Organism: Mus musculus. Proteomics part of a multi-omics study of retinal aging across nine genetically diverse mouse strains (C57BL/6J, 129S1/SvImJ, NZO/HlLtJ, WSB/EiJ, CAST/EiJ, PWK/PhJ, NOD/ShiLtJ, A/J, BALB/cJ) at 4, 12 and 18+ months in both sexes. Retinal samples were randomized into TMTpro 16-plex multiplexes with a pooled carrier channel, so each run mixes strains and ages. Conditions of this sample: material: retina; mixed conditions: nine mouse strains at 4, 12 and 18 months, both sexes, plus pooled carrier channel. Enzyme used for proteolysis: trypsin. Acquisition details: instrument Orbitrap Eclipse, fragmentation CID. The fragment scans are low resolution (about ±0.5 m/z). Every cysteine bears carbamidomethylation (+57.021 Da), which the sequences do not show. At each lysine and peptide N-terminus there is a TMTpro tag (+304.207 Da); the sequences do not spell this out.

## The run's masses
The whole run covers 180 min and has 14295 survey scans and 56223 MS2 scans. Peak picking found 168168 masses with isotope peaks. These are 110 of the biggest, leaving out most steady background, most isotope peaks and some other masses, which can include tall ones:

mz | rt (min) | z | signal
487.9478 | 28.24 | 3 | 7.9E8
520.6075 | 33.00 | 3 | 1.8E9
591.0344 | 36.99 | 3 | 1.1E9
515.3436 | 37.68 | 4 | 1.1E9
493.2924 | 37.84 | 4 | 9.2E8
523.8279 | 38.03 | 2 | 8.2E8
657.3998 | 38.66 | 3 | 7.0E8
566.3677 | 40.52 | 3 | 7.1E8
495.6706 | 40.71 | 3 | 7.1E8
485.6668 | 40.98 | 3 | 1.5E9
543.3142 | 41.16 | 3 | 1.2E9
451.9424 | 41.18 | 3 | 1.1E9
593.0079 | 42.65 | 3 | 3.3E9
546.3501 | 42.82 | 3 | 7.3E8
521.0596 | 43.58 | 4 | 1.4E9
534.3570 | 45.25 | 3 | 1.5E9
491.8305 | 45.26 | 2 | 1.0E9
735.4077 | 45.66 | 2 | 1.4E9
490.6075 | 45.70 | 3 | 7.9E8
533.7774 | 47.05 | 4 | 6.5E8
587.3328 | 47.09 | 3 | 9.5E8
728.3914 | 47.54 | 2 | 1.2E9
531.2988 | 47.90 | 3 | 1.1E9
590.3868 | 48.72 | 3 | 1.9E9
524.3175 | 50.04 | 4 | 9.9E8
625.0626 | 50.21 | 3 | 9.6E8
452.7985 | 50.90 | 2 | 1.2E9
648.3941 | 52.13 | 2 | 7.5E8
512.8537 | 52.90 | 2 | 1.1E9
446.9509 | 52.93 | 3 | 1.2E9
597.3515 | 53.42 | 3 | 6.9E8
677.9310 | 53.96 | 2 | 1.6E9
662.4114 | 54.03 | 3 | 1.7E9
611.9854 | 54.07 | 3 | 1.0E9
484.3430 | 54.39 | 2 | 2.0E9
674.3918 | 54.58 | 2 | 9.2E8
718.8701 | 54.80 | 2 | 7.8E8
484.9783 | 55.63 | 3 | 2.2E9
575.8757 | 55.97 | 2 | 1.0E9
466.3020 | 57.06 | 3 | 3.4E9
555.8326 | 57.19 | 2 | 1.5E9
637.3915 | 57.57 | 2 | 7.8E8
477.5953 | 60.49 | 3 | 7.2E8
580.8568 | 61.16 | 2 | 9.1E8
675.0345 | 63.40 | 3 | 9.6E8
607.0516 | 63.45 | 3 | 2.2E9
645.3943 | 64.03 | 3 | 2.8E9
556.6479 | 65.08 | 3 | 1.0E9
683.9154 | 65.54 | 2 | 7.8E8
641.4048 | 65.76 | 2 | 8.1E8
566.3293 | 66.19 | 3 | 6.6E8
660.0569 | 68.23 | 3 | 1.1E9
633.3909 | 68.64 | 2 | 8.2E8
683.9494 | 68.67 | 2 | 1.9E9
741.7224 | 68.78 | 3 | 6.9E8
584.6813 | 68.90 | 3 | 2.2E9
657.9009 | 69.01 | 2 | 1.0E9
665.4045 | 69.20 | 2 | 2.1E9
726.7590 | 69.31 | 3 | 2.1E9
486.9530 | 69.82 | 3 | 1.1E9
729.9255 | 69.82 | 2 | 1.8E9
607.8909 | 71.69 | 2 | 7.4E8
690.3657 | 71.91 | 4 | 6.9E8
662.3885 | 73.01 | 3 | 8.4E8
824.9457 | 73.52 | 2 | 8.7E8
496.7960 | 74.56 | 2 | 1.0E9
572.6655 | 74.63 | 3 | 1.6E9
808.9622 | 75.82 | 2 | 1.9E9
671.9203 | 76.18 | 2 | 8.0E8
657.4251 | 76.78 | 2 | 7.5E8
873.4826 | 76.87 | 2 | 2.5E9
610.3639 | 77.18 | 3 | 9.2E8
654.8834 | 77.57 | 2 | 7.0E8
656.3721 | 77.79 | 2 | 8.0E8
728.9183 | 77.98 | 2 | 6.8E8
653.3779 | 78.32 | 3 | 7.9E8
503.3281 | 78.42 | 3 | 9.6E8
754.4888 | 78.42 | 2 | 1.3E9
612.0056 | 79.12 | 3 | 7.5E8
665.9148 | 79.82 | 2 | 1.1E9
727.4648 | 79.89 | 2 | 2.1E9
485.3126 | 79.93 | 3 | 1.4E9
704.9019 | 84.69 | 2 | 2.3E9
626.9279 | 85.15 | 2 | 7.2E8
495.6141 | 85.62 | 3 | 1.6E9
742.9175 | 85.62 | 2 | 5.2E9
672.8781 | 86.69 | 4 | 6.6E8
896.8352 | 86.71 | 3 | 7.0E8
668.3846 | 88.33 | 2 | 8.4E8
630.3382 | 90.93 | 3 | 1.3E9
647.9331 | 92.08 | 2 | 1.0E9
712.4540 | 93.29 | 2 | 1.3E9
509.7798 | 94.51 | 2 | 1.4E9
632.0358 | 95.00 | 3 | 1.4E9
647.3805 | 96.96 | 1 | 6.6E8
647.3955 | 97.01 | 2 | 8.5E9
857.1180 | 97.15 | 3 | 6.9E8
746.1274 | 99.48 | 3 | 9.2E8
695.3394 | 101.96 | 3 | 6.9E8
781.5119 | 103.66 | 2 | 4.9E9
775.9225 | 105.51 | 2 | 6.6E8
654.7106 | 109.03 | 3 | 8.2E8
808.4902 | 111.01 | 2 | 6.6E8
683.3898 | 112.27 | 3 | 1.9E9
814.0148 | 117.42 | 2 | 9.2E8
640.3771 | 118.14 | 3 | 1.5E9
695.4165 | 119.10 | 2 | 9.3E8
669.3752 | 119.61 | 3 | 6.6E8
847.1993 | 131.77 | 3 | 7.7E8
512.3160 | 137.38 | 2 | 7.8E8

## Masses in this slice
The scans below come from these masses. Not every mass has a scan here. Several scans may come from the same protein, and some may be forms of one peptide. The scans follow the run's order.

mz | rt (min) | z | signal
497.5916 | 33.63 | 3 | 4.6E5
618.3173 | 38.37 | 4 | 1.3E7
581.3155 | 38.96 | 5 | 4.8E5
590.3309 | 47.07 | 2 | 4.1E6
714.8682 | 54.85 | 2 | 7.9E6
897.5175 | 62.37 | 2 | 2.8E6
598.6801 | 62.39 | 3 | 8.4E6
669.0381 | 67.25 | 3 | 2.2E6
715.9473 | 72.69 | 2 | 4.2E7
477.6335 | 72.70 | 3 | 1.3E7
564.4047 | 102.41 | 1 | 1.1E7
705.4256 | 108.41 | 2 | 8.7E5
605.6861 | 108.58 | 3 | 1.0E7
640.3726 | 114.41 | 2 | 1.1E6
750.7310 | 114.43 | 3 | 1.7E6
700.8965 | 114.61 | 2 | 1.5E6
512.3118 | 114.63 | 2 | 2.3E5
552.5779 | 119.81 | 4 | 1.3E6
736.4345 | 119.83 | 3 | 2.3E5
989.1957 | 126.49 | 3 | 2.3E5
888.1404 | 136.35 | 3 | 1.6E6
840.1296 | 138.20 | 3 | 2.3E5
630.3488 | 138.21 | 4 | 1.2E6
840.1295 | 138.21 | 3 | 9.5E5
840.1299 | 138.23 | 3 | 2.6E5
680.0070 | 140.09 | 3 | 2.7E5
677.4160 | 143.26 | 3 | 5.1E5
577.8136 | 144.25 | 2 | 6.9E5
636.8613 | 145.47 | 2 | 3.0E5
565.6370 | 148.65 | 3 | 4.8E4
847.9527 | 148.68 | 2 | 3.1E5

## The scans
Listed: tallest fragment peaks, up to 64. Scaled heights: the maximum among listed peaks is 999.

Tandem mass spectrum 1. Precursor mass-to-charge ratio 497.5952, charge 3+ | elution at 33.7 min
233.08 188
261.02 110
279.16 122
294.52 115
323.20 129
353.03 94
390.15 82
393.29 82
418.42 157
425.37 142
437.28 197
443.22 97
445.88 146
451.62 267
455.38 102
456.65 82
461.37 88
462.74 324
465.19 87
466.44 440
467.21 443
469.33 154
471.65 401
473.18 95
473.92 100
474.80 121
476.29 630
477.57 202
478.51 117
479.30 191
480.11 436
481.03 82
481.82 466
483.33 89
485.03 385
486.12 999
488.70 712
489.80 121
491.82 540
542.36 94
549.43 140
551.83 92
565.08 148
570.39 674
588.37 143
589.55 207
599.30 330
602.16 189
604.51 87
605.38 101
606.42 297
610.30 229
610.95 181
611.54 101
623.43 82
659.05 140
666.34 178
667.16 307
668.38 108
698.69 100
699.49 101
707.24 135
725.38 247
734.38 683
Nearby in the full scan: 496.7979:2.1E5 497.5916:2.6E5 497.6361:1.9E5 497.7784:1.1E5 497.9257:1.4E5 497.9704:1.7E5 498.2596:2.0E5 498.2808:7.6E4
Best hit: ISTCNGEHIR
Confidence: favoured, 80%
From: COP9 signalosome complex subunit 3 (Cops3, O88543), if the peptide is right
Peak labels: [(491.82, "p-H2O^3"), (606.42, "b3"), (725.38, "y6"), (418.42, "b1"), (469.33, "b6^2"), (588.37, "b3-H2O"), (425.37, "y3"), (659.05, "b9^2"), (443.22, "y7^2")]

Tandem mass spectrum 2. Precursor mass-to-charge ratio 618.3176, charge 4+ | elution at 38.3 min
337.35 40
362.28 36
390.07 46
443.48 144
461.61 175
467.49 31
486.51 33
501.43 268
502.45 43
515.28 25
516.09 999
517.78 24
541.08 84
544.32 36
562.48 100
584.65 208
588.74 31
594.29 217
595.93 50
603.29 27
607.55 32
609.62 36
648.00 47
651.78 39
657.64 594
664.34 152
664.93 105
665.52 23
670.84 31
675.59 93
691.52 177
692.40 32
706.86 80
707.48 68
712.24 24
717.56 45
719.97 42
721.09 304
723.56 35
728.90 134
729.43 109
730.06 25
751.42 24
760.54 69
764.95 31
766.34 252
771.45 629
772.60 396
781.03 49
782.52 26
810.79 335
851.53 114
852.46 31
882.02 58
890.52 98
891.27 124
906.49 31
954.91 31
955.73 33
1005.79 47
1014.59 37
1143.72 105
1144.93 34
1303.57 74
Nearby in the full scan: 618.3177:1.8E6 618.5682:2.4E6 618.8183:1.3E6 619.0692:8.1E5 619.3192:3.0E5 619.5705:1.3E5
Best hit: GVTECYECHPKPTQR
Confidence: secure, 99%
From: SUMO-activating enzyme subunit 2 (Uba2, Q9Z1F9)
Peak labels: [(516.09, "y6^2"), (657.64, "b11^3"), (810.79, "y10^2"), (721.09, "b9^2"), (501.43, "y4"), (766.34, "b14^3"), (594.29, "y11^3"), (584.65, "y7^2"), (691.52, "b4"), (664.34, "y8^2"), (443.48, "b2-H2O or y8^3"), (728.90, "y9^2"), (851.53, "b5"), (1143.72, "b7"), (562.48, "b3"), (890.52, "y11^2"), (541.08, "y10^3"), (1303.57, "b8"), (1005.79, "y13^2"), (502.45, "y4+i"), (1014.59, "b6"), (362.28, "b1"), (692.40, "b4+i"), (852.46, "b5+i"), (467.49, "y5^2")]

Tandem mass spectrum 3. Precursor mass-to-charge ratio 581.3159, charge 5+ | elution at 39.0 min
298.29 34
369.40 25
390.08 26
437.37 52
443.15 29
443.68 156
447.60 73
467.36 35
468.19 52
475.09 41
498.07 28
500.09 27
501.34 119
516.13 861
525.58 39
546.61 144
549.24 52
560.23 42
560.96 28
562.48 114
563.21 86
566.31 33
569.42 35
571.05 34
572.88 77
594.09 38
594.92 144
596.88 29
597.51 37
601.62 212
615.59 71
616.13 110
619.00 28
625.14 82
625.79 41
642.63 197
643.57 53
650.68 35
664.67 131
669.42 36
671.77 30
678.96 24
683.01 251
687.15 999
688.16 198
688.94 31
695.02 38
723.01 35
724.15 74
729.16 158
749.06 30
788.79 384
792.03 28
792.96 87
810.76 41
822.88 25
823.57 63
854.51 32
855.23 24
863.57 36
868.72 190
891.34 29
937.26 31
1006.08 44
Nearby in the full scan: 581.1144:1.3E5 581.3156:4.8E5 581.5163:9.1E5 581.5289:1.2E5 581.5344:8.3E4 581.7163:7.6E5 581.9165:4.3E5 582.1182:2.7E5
Compared with scan 2, the neutral mass is about 432.30 Da heavier. Recurring here: that scan's y4, y6^2, y8^2 and y9^2.
Best hit: KGVTECYECHPKPTQR
Confidence: secure, 99%
From: SUMO-activating enzyme subunit 2 (Uba2, Q9Z1F9)
Peak labels: [(516.13, "y6^2"), (788.79, "b8^2"), (642.63, "b6^2"), (868.72, "b9^2"), (729.16, "y9^2"), (443.68, "y8^3"), (664.67, "y8^2"), (501.34, "y4"), (562.48, "b5^2"), (625.14, "b10^3")]

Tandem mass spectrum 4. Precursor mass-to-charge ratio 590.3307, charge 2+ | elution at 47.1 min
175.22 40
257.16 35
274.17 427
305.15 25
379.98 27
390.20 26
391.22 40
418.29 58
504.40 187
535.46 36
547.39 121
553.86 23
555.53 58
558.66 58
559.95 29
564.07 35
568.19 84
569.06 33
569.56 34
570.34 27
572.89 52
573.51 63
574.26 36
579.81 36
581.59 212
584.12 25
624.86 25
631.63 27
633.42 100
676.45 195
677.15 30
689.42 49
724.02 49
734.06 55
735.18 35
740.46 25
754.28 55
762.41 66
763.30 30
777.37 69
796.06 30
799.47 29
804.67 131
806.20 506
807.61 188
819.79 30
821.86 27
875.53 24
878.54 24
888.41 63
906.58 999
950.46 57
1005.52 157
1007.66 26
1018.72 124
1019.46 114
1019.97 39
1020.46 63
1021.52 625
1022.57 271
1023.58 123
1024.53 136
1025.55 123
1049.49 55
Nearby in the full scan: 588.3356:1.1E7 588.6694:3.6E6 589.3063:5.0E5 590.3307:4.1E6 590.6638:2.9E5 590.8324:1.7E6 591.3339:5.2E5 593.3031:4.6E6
Best hit: LEETEVR
Confidence: secure, 99%
From: Cell cycle and apoptosis regulator protein 2 (Ccar2, Q8VDP4)
Peak labels: [(906.58, "b5"), (274.17, "y2"), (581.59, "p-H2O^2"), (676.45, "b3"), (504.40, "y4"), (1005.52, "b6"), (547.39, "b2"), (633.42, "y5"), (777.37, "b4"), (762.41, "y6"), (888.41, "b5-H2O"), (418.29, "b1"), (175.22, "y1"), (257.16, "y2-NH3"), (763.30, "y6+i"), (390.20, "a1"), (878.54, "a5")]

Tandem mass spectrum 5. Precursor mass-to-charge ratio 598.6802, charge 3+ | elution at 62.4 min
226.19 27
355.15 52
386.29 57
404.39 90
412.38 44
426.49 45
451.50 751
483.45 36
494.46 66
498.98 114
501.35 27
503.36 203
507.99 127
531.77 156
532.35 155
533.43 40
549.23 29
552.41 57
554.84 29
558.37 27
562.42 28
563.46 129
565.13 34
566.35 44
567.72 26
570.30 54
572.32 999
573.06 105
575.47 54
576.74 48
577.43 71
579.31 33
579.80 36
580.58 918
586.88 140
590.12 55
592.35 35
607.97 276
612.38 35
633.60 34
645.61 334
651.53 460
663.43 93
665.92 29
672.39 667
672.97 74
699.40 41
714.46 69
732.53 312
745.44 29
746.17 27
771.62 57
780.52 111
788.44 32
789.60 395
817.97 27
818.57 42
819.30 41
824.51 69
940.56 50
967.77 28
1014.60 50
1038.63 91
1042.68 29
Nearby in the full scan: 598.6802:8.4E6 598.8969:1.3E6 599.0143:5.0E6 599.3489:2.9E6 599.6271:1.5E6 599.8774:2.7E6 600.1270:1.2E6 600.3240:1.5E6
Best hit: VQLSGPQEAEK
Confidence: secure, 99%
From: COP9 signalosome complex subunit 3 (Cops3, O88543)
Peak labels: [(572.32, "b8^2"), (580.58, "y2"), (451.50, "y1"), (672.39, "b10^2"), (651.53, "y3"), (789.60, "b5"), (645.61, "b3"), (732.53, "b4"), (607.97, "b9^2"), (503.36, "y6^2"), (531.77, "y7^2"), (563.46, "y2-NH3 or b8-H2O^2"), (507.99, "b7^2"), (498.98, "b7-H2O^2"), (780.52, "y4"), (663.43, "b10-H2O^2"), (404.39, "b1"), (771.62, "b5-H2O"), (575.47, "y8^2"), (562.42, "y2-H2O")]

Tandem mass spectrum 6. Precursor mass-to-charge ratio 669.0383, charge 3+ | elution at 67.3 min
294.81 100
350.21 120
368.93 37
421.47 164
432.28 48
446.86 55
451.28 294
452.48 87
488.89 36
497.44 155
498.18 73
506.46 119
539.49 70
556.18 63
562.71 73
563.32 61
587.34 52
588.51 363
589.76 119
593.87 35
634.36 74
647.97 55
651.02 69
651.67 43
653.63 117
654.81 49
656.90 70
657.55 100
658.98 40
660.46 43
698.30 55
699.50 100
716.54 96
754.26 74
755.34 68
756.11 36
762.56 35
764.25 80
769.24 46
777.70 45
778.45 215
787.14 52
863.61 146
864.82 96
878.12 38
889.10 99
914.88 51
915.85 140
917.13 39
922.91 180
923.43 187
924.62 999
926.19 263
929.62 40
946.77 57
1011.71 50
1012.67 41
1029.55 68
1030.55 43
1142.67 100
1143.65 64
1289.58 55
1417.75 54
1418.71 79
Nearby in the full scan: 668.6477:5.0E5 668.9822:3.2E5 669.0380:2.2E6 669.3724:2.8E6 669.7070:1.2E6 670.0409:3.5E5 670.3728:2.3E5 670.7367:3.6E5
Best hit: SFSQSSTLFQHK
Confidence: secure, 99%
From: Zinc finger protein 22 (Znf22, Q9ERU3)
Peak labels: [(588.51, "y2"), (451.28, "y1"), (421.47, "b5^2"), (863.61, "y4"), (506.46, "b7-H2O^2"), (294.81, "y2^2"), (699.50, "y3-NH3"), (1142.67, "b8"), (716.54, "y3"), (1029.55, "b7"), (1143.65, "b8+i"), (1417.75, "b10"), (1030.55, "b7+i"), (488.89, "y5^2")]

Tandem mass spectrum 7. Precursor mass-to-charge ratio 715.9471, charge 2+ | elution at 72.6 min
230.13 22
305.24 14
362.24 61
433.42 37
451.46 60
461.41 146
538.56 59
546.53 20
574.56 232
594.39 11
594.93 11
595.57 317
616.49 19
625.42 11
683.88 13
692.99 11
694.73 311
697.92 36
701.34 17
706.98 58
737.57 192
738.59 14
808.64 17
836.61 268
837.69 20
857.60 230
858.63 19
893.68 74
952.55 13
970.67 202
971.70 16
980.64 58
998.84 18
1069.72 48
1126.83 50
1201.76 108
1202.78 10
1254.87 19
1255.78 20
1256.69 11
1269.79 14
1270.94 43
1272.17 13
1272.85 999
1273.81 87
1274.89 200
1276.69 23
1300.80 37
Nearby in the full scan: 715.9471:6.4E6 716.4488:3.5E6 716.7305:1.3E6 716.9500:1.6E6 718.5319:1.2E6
Best hit: GVLYVGSK
Confidence: secure, 99%
From: Beta-synuclein (Sncb, Q91ZZ3) (or a close relative)
Peak labels: [(595.57, "y3"), (694.73, "y4"), (836.61, "b5"), (574.56, "b3"), (857.60, "y5"), (970.67, "y6"), (737.57, "b4"), (461.41, "b2"), (893.68, "b6"), (362.24, "b1"), (451.46, "y1"), (538.56, "y2"), (706.98, "p-H2O^2"), (980.64, "b7"), (1069.72, "y7"), (837.69, "b5+i"), (546.53, "a3"), (858.63, "y5+i"), (971.70, "y6+i"), (738.59, "b4+i")]

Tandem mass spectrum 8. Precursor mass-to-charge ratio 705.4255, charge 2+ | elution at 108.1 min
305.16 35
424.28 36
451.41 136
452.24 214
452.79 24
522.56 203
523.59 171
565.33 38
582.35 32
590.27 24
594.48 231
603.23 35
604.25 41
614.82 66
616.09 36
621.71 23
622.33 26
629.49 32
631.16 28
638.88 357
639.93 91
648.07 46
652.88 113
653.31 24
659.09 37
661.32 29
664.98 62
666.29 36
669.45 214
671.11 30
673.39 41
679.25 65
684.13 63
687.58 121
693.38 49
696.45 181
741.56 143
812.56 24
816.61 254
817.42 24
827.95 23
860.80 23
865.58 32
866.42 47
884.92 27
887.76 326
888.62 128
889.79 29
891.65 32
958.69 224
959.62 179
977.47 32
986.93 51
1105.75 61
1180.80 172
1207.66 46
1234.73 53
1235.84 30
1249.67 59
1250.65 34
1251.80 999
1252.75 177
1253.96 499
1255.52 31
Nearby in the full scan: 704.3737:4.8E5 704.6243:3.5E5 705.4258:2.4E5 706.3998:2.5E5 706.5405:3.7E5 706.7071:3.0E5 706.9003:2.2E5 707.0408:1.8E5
Best hit: FAAFFAK
Confidence: secure, 99%
From: Exocyst complex component 4 (Exoc4, O35382)
Peak labels: [(887.76, "y5"), (816.61, "y4"), (594.48, "b3"), (958.69, "y6"), (669.45, "y3"), (452.24, "b1"), (522.56, "y2"), (696.45, "p-H2O^2"), (741.56, "b4"), (451.41, "y1"), (888.62, "b5"), (889.79, "b5+i"), (817.42, "y4+i")]

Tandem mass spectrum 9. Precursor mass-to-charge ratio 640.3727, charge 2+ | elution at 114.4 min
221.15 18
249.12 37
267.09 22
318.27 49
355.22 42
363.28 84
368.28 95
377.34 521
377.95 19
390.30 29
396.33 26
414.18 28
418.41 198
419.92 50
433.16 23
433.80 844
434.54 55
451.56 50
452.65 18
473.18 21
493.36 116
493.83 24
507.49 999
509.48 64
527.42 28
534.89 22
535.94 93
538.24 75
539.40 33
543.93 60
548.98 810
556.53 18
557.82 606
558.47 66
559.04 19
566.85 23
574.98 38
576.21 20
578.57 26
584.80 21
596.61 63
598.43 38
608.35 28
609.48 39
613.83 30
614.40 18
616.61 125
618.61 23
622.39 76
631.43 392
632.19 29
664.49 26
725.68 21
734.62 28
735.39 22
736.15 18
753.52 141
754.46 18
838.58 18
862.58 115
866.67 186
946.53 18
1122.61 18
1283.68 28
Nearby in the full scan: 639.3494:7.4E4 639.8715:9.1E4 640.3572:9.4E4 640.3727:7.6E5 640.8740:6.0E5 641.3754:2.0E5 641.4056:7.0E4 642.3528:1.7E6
Best hit: IPTHLFTF
Confidence: secure, 99%
From: RNA-binding protein Ro60 (RO60, O08848)
Peak labels: [(507.49, "b6^2"), (433.80, "b5^2"), (548.98, "b7-H2O^2"), (557.82, "b7^2"), (377.34, "b4^2"), (631.43, "p-H2O^2"), (418.41, "b1"), (866.67, "b5"), (753.52, "b4"), (616.61, "b3"), (862.58, "y7"), (368.28, "b4-H2O^2"), (509.48, "y4-H2O"), (598.43, "b3-H2O"), (414.18, "y3"), (527.42, "y4"), (396.33, "y3-H2O"), (664.49, "y5"), (754.46, "b4+i")]

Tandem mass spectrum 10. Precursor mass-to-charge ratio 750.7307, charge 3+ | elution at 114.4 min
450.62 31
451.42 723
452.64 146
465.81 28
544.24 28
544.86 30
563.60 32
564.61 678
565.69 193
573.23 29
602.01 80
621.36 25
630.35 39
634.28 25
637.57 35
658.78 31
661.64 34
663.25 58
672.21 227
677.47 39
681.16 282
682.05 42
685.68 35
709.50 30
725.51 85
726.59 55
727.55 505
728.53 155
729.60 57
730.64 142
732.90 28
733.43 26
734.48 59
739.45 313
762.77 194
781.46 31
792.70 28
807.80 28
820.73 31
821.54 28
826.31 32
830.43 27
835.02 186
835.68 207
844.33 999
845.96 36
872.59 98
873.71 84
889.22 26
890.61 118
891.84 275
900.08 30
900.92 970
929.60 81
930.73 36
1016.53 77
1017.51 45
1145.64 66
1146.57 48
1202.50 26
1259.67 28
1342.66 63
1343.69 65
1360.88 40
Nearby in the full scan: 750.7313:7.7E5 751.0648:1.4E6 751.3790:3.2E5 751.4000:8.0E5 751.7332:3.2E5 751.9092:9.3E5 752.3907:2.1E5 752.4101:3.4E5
Best hit: FLCFGSEGGTYYIK
Confidence: secure, 99%
From: RNA-binding protein Ro60 (RO60, O08848)
Peak labels: [(844.33, "b12^2"), (900.92, "b13^2"), (451.42, "y1"), (564.61, "y2"), (727.55, "y3"), (681.16, "b10^2 or y10-H2O^2"), (672.21, "b10-H2O^2"), (762.77, "b11^2"), (565.69, "y2+i"), (728.53, "y3+i"), (890.61, "y4"), (872.59, "b4"), (725.51, "b3"), (929.60, "b5"), (602.01, "b8^2"), (1016.53, "b6"), (1145.64, "b7"), (1146.57, "b7+i"), (1017.51, "b6+i"), (930.73, "b5+i"), (661.64, "y9^2"), (900.08, "y13^2"), (1259.67, "b9"), (621.36, "b9-H2O^2")]

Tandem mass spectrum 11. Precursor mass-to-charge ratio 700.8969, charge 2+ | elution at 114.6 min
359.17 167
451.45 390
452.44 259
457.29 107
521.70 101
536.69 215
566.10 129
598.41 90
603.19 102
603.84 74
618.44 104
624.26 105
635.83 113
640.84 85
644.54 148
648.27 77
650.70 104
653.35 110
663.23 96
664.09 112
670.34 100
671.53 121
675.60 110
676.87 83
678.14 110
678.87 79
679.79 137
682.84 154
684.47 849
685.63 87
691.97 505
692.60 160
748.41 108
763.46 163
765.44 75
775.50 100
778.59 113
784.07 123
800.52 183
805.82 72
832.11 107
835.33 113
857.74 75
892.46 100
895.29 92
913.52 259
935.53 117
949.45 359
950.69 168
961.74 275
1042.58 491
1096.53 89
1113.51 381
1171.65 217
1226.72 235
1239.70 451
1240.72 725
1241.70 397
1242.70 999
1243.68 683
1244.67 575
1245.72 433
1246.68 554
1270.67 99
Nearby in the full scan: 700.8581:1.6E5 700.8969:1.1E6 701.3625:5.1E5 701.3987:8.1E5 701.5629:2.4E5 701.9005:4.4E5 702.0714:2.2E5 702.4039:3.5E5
Best hit: FNSFLEALR
Confidence: secure, 99%
From: X-ray repair cross-complementing protein 5 (Xrcc5, P27641)
Peak labels: [(691.97, "p-H2O^2"), (1042.58, "b6"), (1113.51, "b7"), (949.45, "y8"), (913.52, "b5"), (1226.72, "b8"), (800.52, "b4"), (359.17, "y3"), (566.10, "b2"), (835.33, "y7"), (653.35, "b3"), (748.41, "y6"), (1096.53, "b7-NH3")]

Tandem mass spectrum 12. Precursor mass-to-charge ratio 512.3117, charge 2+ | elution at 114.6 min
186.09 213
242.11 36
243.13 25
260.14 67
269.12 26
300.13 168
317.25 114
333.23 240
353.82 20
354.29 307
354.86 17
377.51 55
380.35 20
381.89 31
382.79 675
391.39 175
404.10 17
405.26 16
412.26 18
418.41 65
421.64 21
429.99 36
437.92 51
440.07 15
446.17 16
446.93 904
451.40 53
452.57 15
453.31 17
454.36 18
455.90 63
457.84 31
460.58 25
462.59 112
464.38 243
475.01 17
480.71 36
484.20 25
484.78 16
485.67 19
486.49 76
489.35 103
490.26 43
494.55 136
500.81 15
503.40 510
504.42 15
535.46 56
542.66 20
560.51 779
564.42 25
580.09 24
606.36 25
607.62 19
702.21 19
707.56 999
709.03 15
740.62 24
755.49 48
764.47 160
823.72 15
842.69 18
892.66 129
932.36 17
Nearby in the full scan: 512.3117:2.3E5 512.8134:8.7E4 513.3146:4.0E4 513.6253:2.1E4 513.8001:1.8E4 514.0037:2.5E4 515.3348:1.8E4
Best hit: LAAFGQL
Confidence: secure, 99%
From: Interleukin enhancer-binding factor 3 (Ilf3, Q9Z1X4)
Peak labels: [(707.56, "b4"), (560.51, "b3"), (503.40, "p-H2O^2"), (464.38, "y4"), (764.47, "b5"), (892.66, "b6"), (317.25, "y3"), (489.35, "b2"), (260.14, "y2"), (418.41, "b1"), (535.46, "y5"), (490.26, "b2+i"), (606.36, "y6")]

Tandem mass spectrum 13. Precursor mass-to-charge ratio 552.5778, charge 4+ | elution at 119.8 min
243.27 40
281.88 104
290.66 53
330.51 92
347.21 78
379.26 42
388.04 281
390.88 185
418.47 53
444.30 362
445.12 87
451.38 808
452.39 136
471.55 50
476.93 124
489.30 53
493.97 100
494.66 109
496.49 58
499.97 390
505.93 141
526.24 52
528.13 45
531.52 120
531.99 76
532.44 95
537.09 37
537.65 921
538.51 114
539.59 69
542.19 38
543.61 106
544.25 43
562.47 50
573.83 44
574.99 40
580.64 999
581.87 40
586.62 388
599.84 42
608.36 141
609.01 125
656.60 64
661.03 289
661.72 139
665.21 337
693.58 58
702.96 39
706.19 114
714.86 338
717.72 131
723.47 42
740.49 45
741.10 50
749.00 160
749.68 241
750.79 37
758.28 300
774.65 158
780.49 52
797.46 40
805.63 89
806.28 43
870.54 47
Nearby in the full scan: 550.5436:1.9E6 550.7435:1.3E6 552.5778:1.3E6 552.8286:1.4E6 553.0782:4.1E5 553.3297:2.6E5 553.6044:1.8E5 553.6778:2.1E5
Best hit: LNQNLNDVLVSLEK
Confidence: secure, 99%
From: Myc box-dependent-interacting protein 1 (Bin1, O08539)
Peak labels: [(580.64, "y2"), (451.38, "y1"), (714.86, "b10^2"), (665.21, "b9^2"), (758.28, "b11^2"), (661.03, "y9^2"), (390.88, "y4^2"), (774.65, "b4 or y11^2"), (608.36, "b8^2"), (452.39, "y1+i"), (717.72, "y10^2"), (805.63, "b12-H2O^2"), (693.58, "y3"), (418.47, "b1"), (780.49, "y4"), (562.47, "y2-H2O")]

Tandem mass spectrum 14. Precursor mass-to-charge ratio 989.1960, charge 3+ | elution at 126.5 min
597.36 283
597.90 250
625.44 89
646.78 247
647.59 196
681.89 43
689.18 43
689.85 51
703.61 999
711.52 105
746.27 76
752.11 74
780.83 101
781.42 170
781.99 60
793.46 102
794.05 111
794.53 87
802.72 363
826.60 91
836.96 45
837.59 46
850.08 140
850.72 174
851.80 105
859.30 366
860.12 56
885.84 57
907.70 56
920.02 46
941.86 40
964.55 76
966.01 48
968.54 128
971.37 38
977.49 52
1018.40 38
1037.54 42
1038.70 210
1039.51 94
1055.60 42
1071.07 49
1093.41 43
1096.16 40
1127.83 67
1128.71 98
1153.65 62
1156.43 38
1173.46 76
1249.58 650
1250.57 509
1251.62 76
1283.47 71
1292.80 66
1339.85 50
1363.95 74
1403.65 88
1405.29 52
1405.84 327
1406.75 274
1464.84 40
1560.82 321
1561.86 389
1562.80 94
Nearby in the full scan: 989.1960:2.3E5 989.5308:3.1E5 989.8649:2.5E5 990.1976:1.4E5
Best hit: FRENVQDVLPTLPNPDDYFLLR
Confidence: secure, 99%
From: SEC14-like protein 2 (Sec14l2, Q99J08)
Peak labels: [(703.61, "b9^2"), (1249.58, "y10"), (1250.57, "y10+i"), (1561.86, "y13+i"), (859.30, "b12^2"), (802.72, "b11^2"), (1405.84, "b9"), (1560.82, "y13"), (597.36, "b7^2"), (1406.75, "b9+i"), (646.78, "b8^2"), (1038.70, "y8"), (850.08, "b12-H2O^2"), (711.52, "y5"), (793.46, "b11-H2O^2"), (780.83, "y13^2"), (1039.51, "y8+i"), (826.60, "y6"), (625.44, "y10^2"), (964.55, "b14^2"), (752.11, "b10^2"), (1283.47, "b19^2"), (1292.80, "b8"), (907.70, "b13^2"), (1339.85, "b20^2"), (837.59, "y14^2"), (681.89, "y11^2")]

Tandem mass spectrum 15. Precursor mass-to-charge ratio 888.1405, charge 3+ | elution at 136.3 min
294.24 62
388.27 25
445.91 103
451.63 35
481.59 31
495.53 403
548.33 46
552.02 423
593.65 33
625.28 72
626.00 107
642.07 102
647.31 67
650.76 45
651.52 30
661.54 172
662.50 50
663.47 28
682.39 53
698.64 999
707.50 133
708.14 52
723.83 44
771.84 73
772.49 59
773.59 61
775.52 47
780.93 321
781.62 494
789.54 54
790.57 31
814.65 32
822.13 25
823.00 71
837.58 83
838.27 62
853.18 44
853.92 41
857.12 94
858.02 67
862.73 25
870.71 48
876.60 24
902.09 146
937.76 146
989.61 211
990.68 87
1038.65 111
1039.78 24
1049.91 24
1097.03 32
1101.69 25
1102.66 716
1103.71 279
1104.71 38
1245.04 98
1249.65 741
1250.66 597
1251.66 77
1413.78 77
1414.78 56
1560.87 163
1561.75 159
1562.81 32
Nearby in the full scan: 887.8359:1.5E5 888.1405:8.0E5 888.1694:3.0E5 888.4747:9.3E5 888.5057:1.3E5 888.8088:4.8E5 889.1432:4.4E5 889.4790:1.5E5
Compared with scan 14, this peptide measures about 303.17 Da lighter. The peaks in common include that scan's y8, y10, y10^2, y13, y13^2 and y14^2. Moved by the same mass, divided by the ion's charge: scan 14's b7^2 to 445.91 (b5^2 here), b8 to 989.61 (b6 here), b8^2 to 495.53 (b6^2 here), b9 to 1102.66 (b7 here), b9^2 to 552.02 (b7^2 here).
Best hit: ENVQDVLPTLPNPDDYFLLR
Confidence: probable, 90%
From: SEC14-like protein 2 (Sec14l2, Q99J08)
Peak labels: [(698.64, "b10-H2O^2"), (1249.65, "y10"), (1102.66, "b7"), (1250.66, "y10+i"), (552.02, "b7^2"), (495.53, "b6^2"), (780.93, "y13^2"), (1103.71, "b7+i"), (989.61, "b6"), (1560.87, "y13"), (1561.75, "y13+i"), (707.50, "b10^2"), (1038.65, "y8"), (445.91, "b5^2"), (1245.04, "b19^2"), (990.68, "b6+i"), (837.58, "y14^2"), (1413.78, "b10"), (625.28, "y10^2"), (647.31, "b3"), (1414.78, "b10+i"), (775.52, "b4"), (1039.78, "y8+i")]

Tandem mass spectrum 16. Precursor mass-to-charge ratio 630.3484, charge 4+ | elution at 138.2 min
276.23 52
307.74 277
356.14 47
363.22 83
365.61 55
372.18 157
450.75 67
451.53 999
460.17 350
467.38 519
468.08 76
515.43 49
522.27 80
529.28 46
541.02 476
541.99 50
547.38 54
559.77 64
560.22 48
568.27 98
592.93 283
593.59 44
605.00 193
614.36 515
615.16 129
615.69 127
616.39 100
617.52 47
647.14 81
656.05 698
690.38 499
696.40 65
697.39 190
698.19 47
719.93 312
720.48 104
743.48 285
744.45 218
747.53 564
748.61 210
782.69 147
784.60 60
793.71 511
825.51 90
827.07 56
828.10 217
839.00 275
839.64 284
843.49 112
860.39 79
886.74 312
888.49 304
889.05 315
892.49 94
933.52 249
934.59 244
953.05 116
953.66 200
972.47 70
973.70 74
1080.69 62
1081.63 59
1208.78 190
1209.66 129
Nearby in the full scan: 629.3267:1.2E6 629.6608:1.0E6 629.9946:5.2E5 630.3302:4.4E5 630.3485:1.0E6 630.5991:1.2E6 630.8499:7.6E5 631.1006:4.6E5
Best hit: EISLWFQPEELVEYK
Confidence: secure, 99%
From: Nucleoside diphosphate kinase A (Nme1, P15532)
Peak labels: [(451.53, "y1"), (656.05, "y8^2"), (747.53, "b4"), (467.38, "b5^2"), (614.36, "y2"), (793.71, "y10^2"), (541.02, "b6^2"), (719.93, "y9^2"), (886.74, "y11^2"), (888.49, "b12^2"), (743.48, "y3"), (307.74, "y2^2"), (839.00, "b11^2"), (933.52, "b5"), (748.61, "b4+i"), (605.00, "b7^2"), (1208.78, "b7"), (372.18, "y3^2"), (782.69, "b10^2"), (1209.66, "b7+i"), (953.05, "b13^2"), (825.51, "y4-NH3"), (647.14, "y8-H2O^2"), (1080.69, "b6"), (784.60, "y10-H2O^2"), (547.38, "b2"), (529.28, "b2-H2O")]

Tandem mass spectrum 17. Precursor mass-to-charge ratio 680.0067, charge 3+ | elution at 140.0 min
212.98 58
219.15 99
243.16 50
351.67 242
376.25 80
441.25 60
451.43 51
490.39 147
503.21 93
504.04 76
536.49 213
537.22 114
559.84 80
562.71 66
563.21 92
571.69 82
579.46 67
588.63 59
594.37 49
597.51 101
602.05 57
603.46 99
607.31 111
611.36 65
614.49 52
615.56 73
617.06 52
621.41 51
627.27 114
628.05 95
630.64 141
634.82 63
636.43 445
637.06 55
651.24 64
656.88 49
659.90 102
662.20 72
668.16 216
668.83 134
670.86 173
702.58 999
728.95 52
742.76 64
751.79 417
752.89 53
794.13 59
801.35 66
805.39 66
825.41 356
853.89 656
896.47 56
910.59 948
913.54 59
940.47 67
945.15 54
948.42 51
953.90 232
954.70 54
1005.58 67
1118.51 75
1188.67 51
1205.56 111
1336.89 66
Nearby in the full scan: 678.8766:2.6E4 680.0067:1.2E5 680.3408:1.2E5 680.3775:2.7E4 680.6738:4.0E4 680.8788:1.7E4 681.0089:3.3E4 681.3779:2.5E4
Best hit: ANPDPNCCLGVFGLSL
Confidence: probable, 90%
From: Transformer-2 protein homolog beta (Tra2b, P62996)
Peak labels: [(702.58, "b4 or b10^2"), (910.59, "b14^2"), (853.89, "b13^2"), (751.79, "b11^2"), (825.41, "b12^2"), (953.90, "b15^2"), (536.49, "y5"), (490.39, "b2"), (219.15, "y2"), (376.25, "b1"), (1336.89, "y12"), (913.54, "b6"), (896.47, "b6-NH3"), (945.15, "b15-H2O^2")]

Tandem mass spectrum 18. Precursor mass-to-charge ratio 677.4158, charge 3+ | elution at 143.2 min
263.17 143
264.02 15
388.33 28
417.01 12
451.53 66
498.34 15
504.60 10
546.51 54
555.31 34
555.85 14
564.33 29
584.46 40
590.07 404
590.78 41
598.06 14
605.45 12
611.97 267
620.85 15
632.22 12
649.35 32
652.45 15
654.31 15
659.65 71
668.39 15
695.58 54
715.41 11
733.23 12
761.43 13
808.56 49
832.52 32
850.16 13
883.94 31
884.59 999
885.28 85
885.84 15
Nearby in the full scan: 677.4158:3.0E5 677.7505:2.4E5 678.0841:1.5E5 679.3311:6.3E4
Best hit: LFPVAYNLIKPF
Confidence: secure, 99%
From: SEC14-like protein 2 (Sec14l2, Q99J08)
Peak labels: [(884.59, "b10^2"), (611.97, "b8^2"), (263.17, "y2"), (659.65, "b9-H2O^2"), (695.58, "y3"), (546.51, "b7-H2O^2"), (808.56, "y4"), (555.31, "b7^2"), (832.52, "b5")]

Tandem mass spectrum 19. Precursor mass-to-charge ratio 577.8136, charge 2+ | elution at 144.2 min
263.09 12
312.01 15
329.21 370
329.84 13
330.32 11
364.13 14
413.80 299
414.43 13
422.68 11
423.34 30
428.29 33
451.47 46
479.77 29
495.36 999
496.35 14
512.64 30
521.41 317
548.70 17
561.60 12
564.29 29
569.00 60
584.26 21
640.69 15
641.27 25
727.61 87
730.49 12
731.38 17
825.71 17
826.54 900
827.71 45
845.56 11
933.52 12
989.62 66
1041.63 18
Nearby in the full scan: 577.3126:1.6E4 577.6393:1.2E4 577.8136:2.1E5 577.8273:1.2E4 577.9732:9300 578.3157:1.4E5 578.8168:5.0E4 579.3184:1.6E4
Best hit: GFAFVYF
Confidence: probable, 95%
From: Transformer-2 protein homolog beta (Tra2b, P62996) (or a close relative)
Peak labels: [(826.54, "b5"), (329.21, "y2"), (413.80, "b5^2"), (727.61, "b4"), (989.62, "b6"), (569.00, "p-H2O^2"), (827.71, "b5+i"), (428.29, "y3")]

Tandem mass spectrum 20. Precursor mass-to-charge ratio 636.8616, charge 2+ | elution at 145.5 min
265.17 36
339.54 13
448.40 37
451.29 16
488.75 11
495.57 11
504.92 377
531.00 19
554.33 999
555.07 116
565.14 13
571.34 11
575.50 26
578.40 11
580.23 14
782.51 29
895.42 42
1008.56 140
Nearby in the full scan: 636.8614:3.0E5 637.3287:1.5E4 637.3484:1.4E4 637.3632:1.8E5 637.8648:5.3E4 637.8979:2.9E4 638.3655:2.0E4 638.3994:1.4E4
Best hit: SGEGFLLVF
Confidence: probable, 90%
From: Ras-related protein Ral-B (Ralb, Q9JIW9)
Peak labels: [(1008.56, "b7"), (895.42, "b6"), (265.17, "y2"), (782.51, "b5")]

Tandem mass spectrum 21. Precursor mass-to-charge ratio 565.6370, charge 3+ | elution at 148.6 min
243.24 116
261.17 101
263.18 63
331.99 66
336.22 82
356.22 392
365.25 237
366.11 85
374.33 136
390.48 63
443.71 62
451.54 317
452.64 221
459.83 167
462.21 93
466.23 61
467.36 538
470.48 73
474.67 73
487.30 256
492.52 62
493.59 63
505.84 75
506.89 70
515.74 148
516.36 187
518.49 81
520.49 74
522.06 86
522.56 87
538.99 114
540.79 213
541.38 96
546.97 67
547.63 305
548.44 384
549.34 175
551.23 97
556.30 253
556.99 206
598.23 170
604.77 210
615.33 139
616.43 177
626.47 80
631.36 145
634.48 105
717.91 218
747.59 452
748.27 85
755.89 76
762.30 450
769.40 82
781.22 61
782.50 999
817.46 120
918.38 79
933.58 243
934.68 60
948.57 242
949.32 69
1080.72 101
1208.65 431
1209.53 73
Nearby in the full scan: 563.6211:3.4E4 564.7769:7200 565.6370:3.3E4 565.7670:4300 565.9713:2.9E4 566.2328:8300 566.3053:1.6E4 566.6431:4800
Against scan 16, this peptide measures about 823.48 Da lighter. The peaks in common include scan 16's b4, b5, b5^2, b6, b6^2, b7, b7^2 and b10^2.
Best hit: EISLWFQPEEL
Confidence: secure, 99%
From: Nucleoside diphosphate kinase A (Nme1, P15532)
Peak labels: [(782.50, "b10^2"), (467.36, "b5^2"), (747.59, "b4"), (762.30, "y6"), (1208.65, "b7"), (547.63, "b2"), (487.30, "y4"), (933.58, "b5"), (948.57, "y7"), (717.91, "b9^2"), (540.79, "b6^2"), (604.77, "b7^2"), (616.43, "b3-H2O"), (615.33, "y5"), (243.24, "y2-H2O"), (634.48, "b3"), (261.17, "y2"), (1080.72, "b6"), (1209.53, "b7+i"), (390.48, "y3"), (934.68, "b5+i")]

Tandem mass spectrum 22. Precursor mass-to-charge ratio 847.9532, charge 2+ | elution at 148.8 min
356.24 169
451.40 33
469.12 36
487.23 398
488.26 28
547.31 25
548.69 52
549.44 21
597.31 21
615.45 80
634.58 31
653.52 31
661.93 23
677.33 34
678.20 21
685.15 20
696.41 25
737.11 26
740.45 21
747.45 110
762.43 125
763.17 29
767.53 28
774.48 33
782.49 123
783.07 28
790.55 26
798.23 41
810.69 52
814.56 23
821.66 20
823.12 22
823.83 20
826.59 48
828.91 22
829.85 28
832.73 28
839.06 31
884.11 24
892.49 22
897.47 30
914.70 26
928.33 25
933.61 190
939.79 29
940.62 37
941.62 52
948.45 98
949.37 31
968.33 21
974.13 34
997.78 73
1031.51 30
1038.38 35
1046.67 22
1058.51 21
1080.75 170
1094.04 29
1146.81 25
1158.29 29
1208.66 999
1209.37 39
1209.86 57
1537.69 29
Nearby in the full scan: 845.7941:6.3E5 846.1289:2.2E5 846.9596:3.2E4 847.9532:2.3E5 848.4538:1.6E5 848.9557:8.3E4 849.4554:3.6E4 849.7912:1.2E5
Same neutral mass as scan 21, in a different charge state and at about the same time. Shared peaks include scan 21's b4, b5, b6, b7, y4, y5, y6 and y7.
Best hit: EISLWFQPEEL
Confidence: secure, 99%
From: Nucleoside diphosphate kinase A (Nme1, P15532)
Peak labels: [(1208.66, "b7"), (487.23, "y4"), (933.61, "b5"), (1080.75, "b6"), (762.43, "y6"), (747.45, "b4"), (948.45, "y7"), (615.45, "y5"), (949.37, "y7+i"), (839.06, "p-H2O^2"), (488.26, "y4+i"), (547.31, "b2"), (597.31, "y5-H2O")]

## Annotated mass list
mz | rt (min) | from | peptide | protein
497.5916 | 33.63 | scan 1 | ISTCNGEHIR (uncertain) | Cops3, if the peptide is right
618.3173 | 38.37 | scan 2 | GVTECYECHPKPTQR | Uba2
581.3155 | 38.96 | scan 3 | KGVTECYECHPKPTQR | Uba2
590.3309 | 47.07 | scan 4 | LEETEVR | Ccar2
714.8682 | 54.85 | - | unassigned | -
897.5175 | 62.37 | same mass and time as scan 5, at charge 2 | VQLSGPQEAEK | Cops3
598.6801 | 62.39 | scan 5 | VQLSGPQEAEK | Cops3
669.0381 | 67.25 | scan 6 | SFSQSSTLFQHK | Znf22
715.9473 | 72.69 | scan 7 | GVLYVGSK | Sncb (or a close relative)
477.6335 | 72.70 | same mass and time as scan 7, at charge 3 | GVLYVGSK | Sncb (or a close relative)
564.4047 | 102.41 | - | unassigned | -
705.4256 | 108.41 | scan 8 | FAAFFAK | Exoc4
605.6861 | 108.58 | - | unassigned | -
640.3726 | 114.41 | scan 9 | IPTHLFTF | RO60
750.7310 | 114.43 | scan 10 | FLCFGSEGGTYYIK | RO60
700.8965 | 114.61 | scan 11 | FNSFLEALR | Xrcc5
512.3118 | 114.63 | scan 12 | LAAFGQL | Ilf3
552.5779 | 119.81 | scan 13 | LNQNLNDVLVSLEK | Bin1
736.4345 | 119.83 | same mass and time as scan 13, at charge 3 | LNQNLNDVLVSLEK | Bin1
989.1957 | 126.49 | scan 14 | FRENVQDVLPTLPNPDDYFLLR | Sec14l2
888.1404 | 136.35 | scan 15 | ENVQDVLPTLPNPDDYFLLR | Sec14l2
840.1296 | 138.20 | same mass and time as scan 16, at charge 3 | EISLWFQPEELVEYK | Nme1
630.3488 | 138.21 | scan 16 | EISLWFQPEELVEYK | Nme1
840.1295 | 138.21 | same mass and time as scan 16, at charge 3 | EISLWFQPEELVEYK | Nme1
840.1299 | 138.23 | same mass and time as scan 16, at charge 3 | EISLWFQPEELVEYK | Nme1
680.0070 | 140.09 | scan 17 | ANPDPNCCLGVFGLSL | Tra2b
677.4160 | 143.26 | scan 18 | LFPVAYNLIKPF | Sec14l2
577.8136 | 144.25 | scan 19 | GFAFVYF | Tra2b (or a close relative)
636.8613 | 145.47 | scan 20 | SGEGFLLVF | Ralb
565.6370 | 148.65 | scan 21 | EISLWFQPEEL | Nme1
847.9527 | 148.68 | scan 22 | EISLWFQPEEL | Nme1

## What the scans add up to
- Scans 2 and 3: 2 peptides of SUMO-activating enzyme subunit 2 (Uba2, Q9Z1F9). These scans cover residues 153-168 of its 638 residues.
- Scans 9 and 10: 2 peptides of RNA-binding protein Ro60 (RO60, O08848). These scans cover residues 36-49 and 121-128 of its 538 residues.
- Scans 14, 15 and 18: 3 peptides of SEC14-like protein 2 (Sec14l2, Q99J08). These scans cover residues 19-40 and 197-208 of its 403 residues.
- Scans 16, 21 and 22: 2 peptides of Nucleoside diphosphate kinase A (Nme1, P15532). These scans cover residues 129-143 of its 152 residues.
- Scans 17 and 19: 2 peptides of Transformer-2 protein homolog beta (Tra2b, P62996). These scans cover residues 112-127 and 160-166 of its 288 residues. 1 of the peptides could also come from a close relative.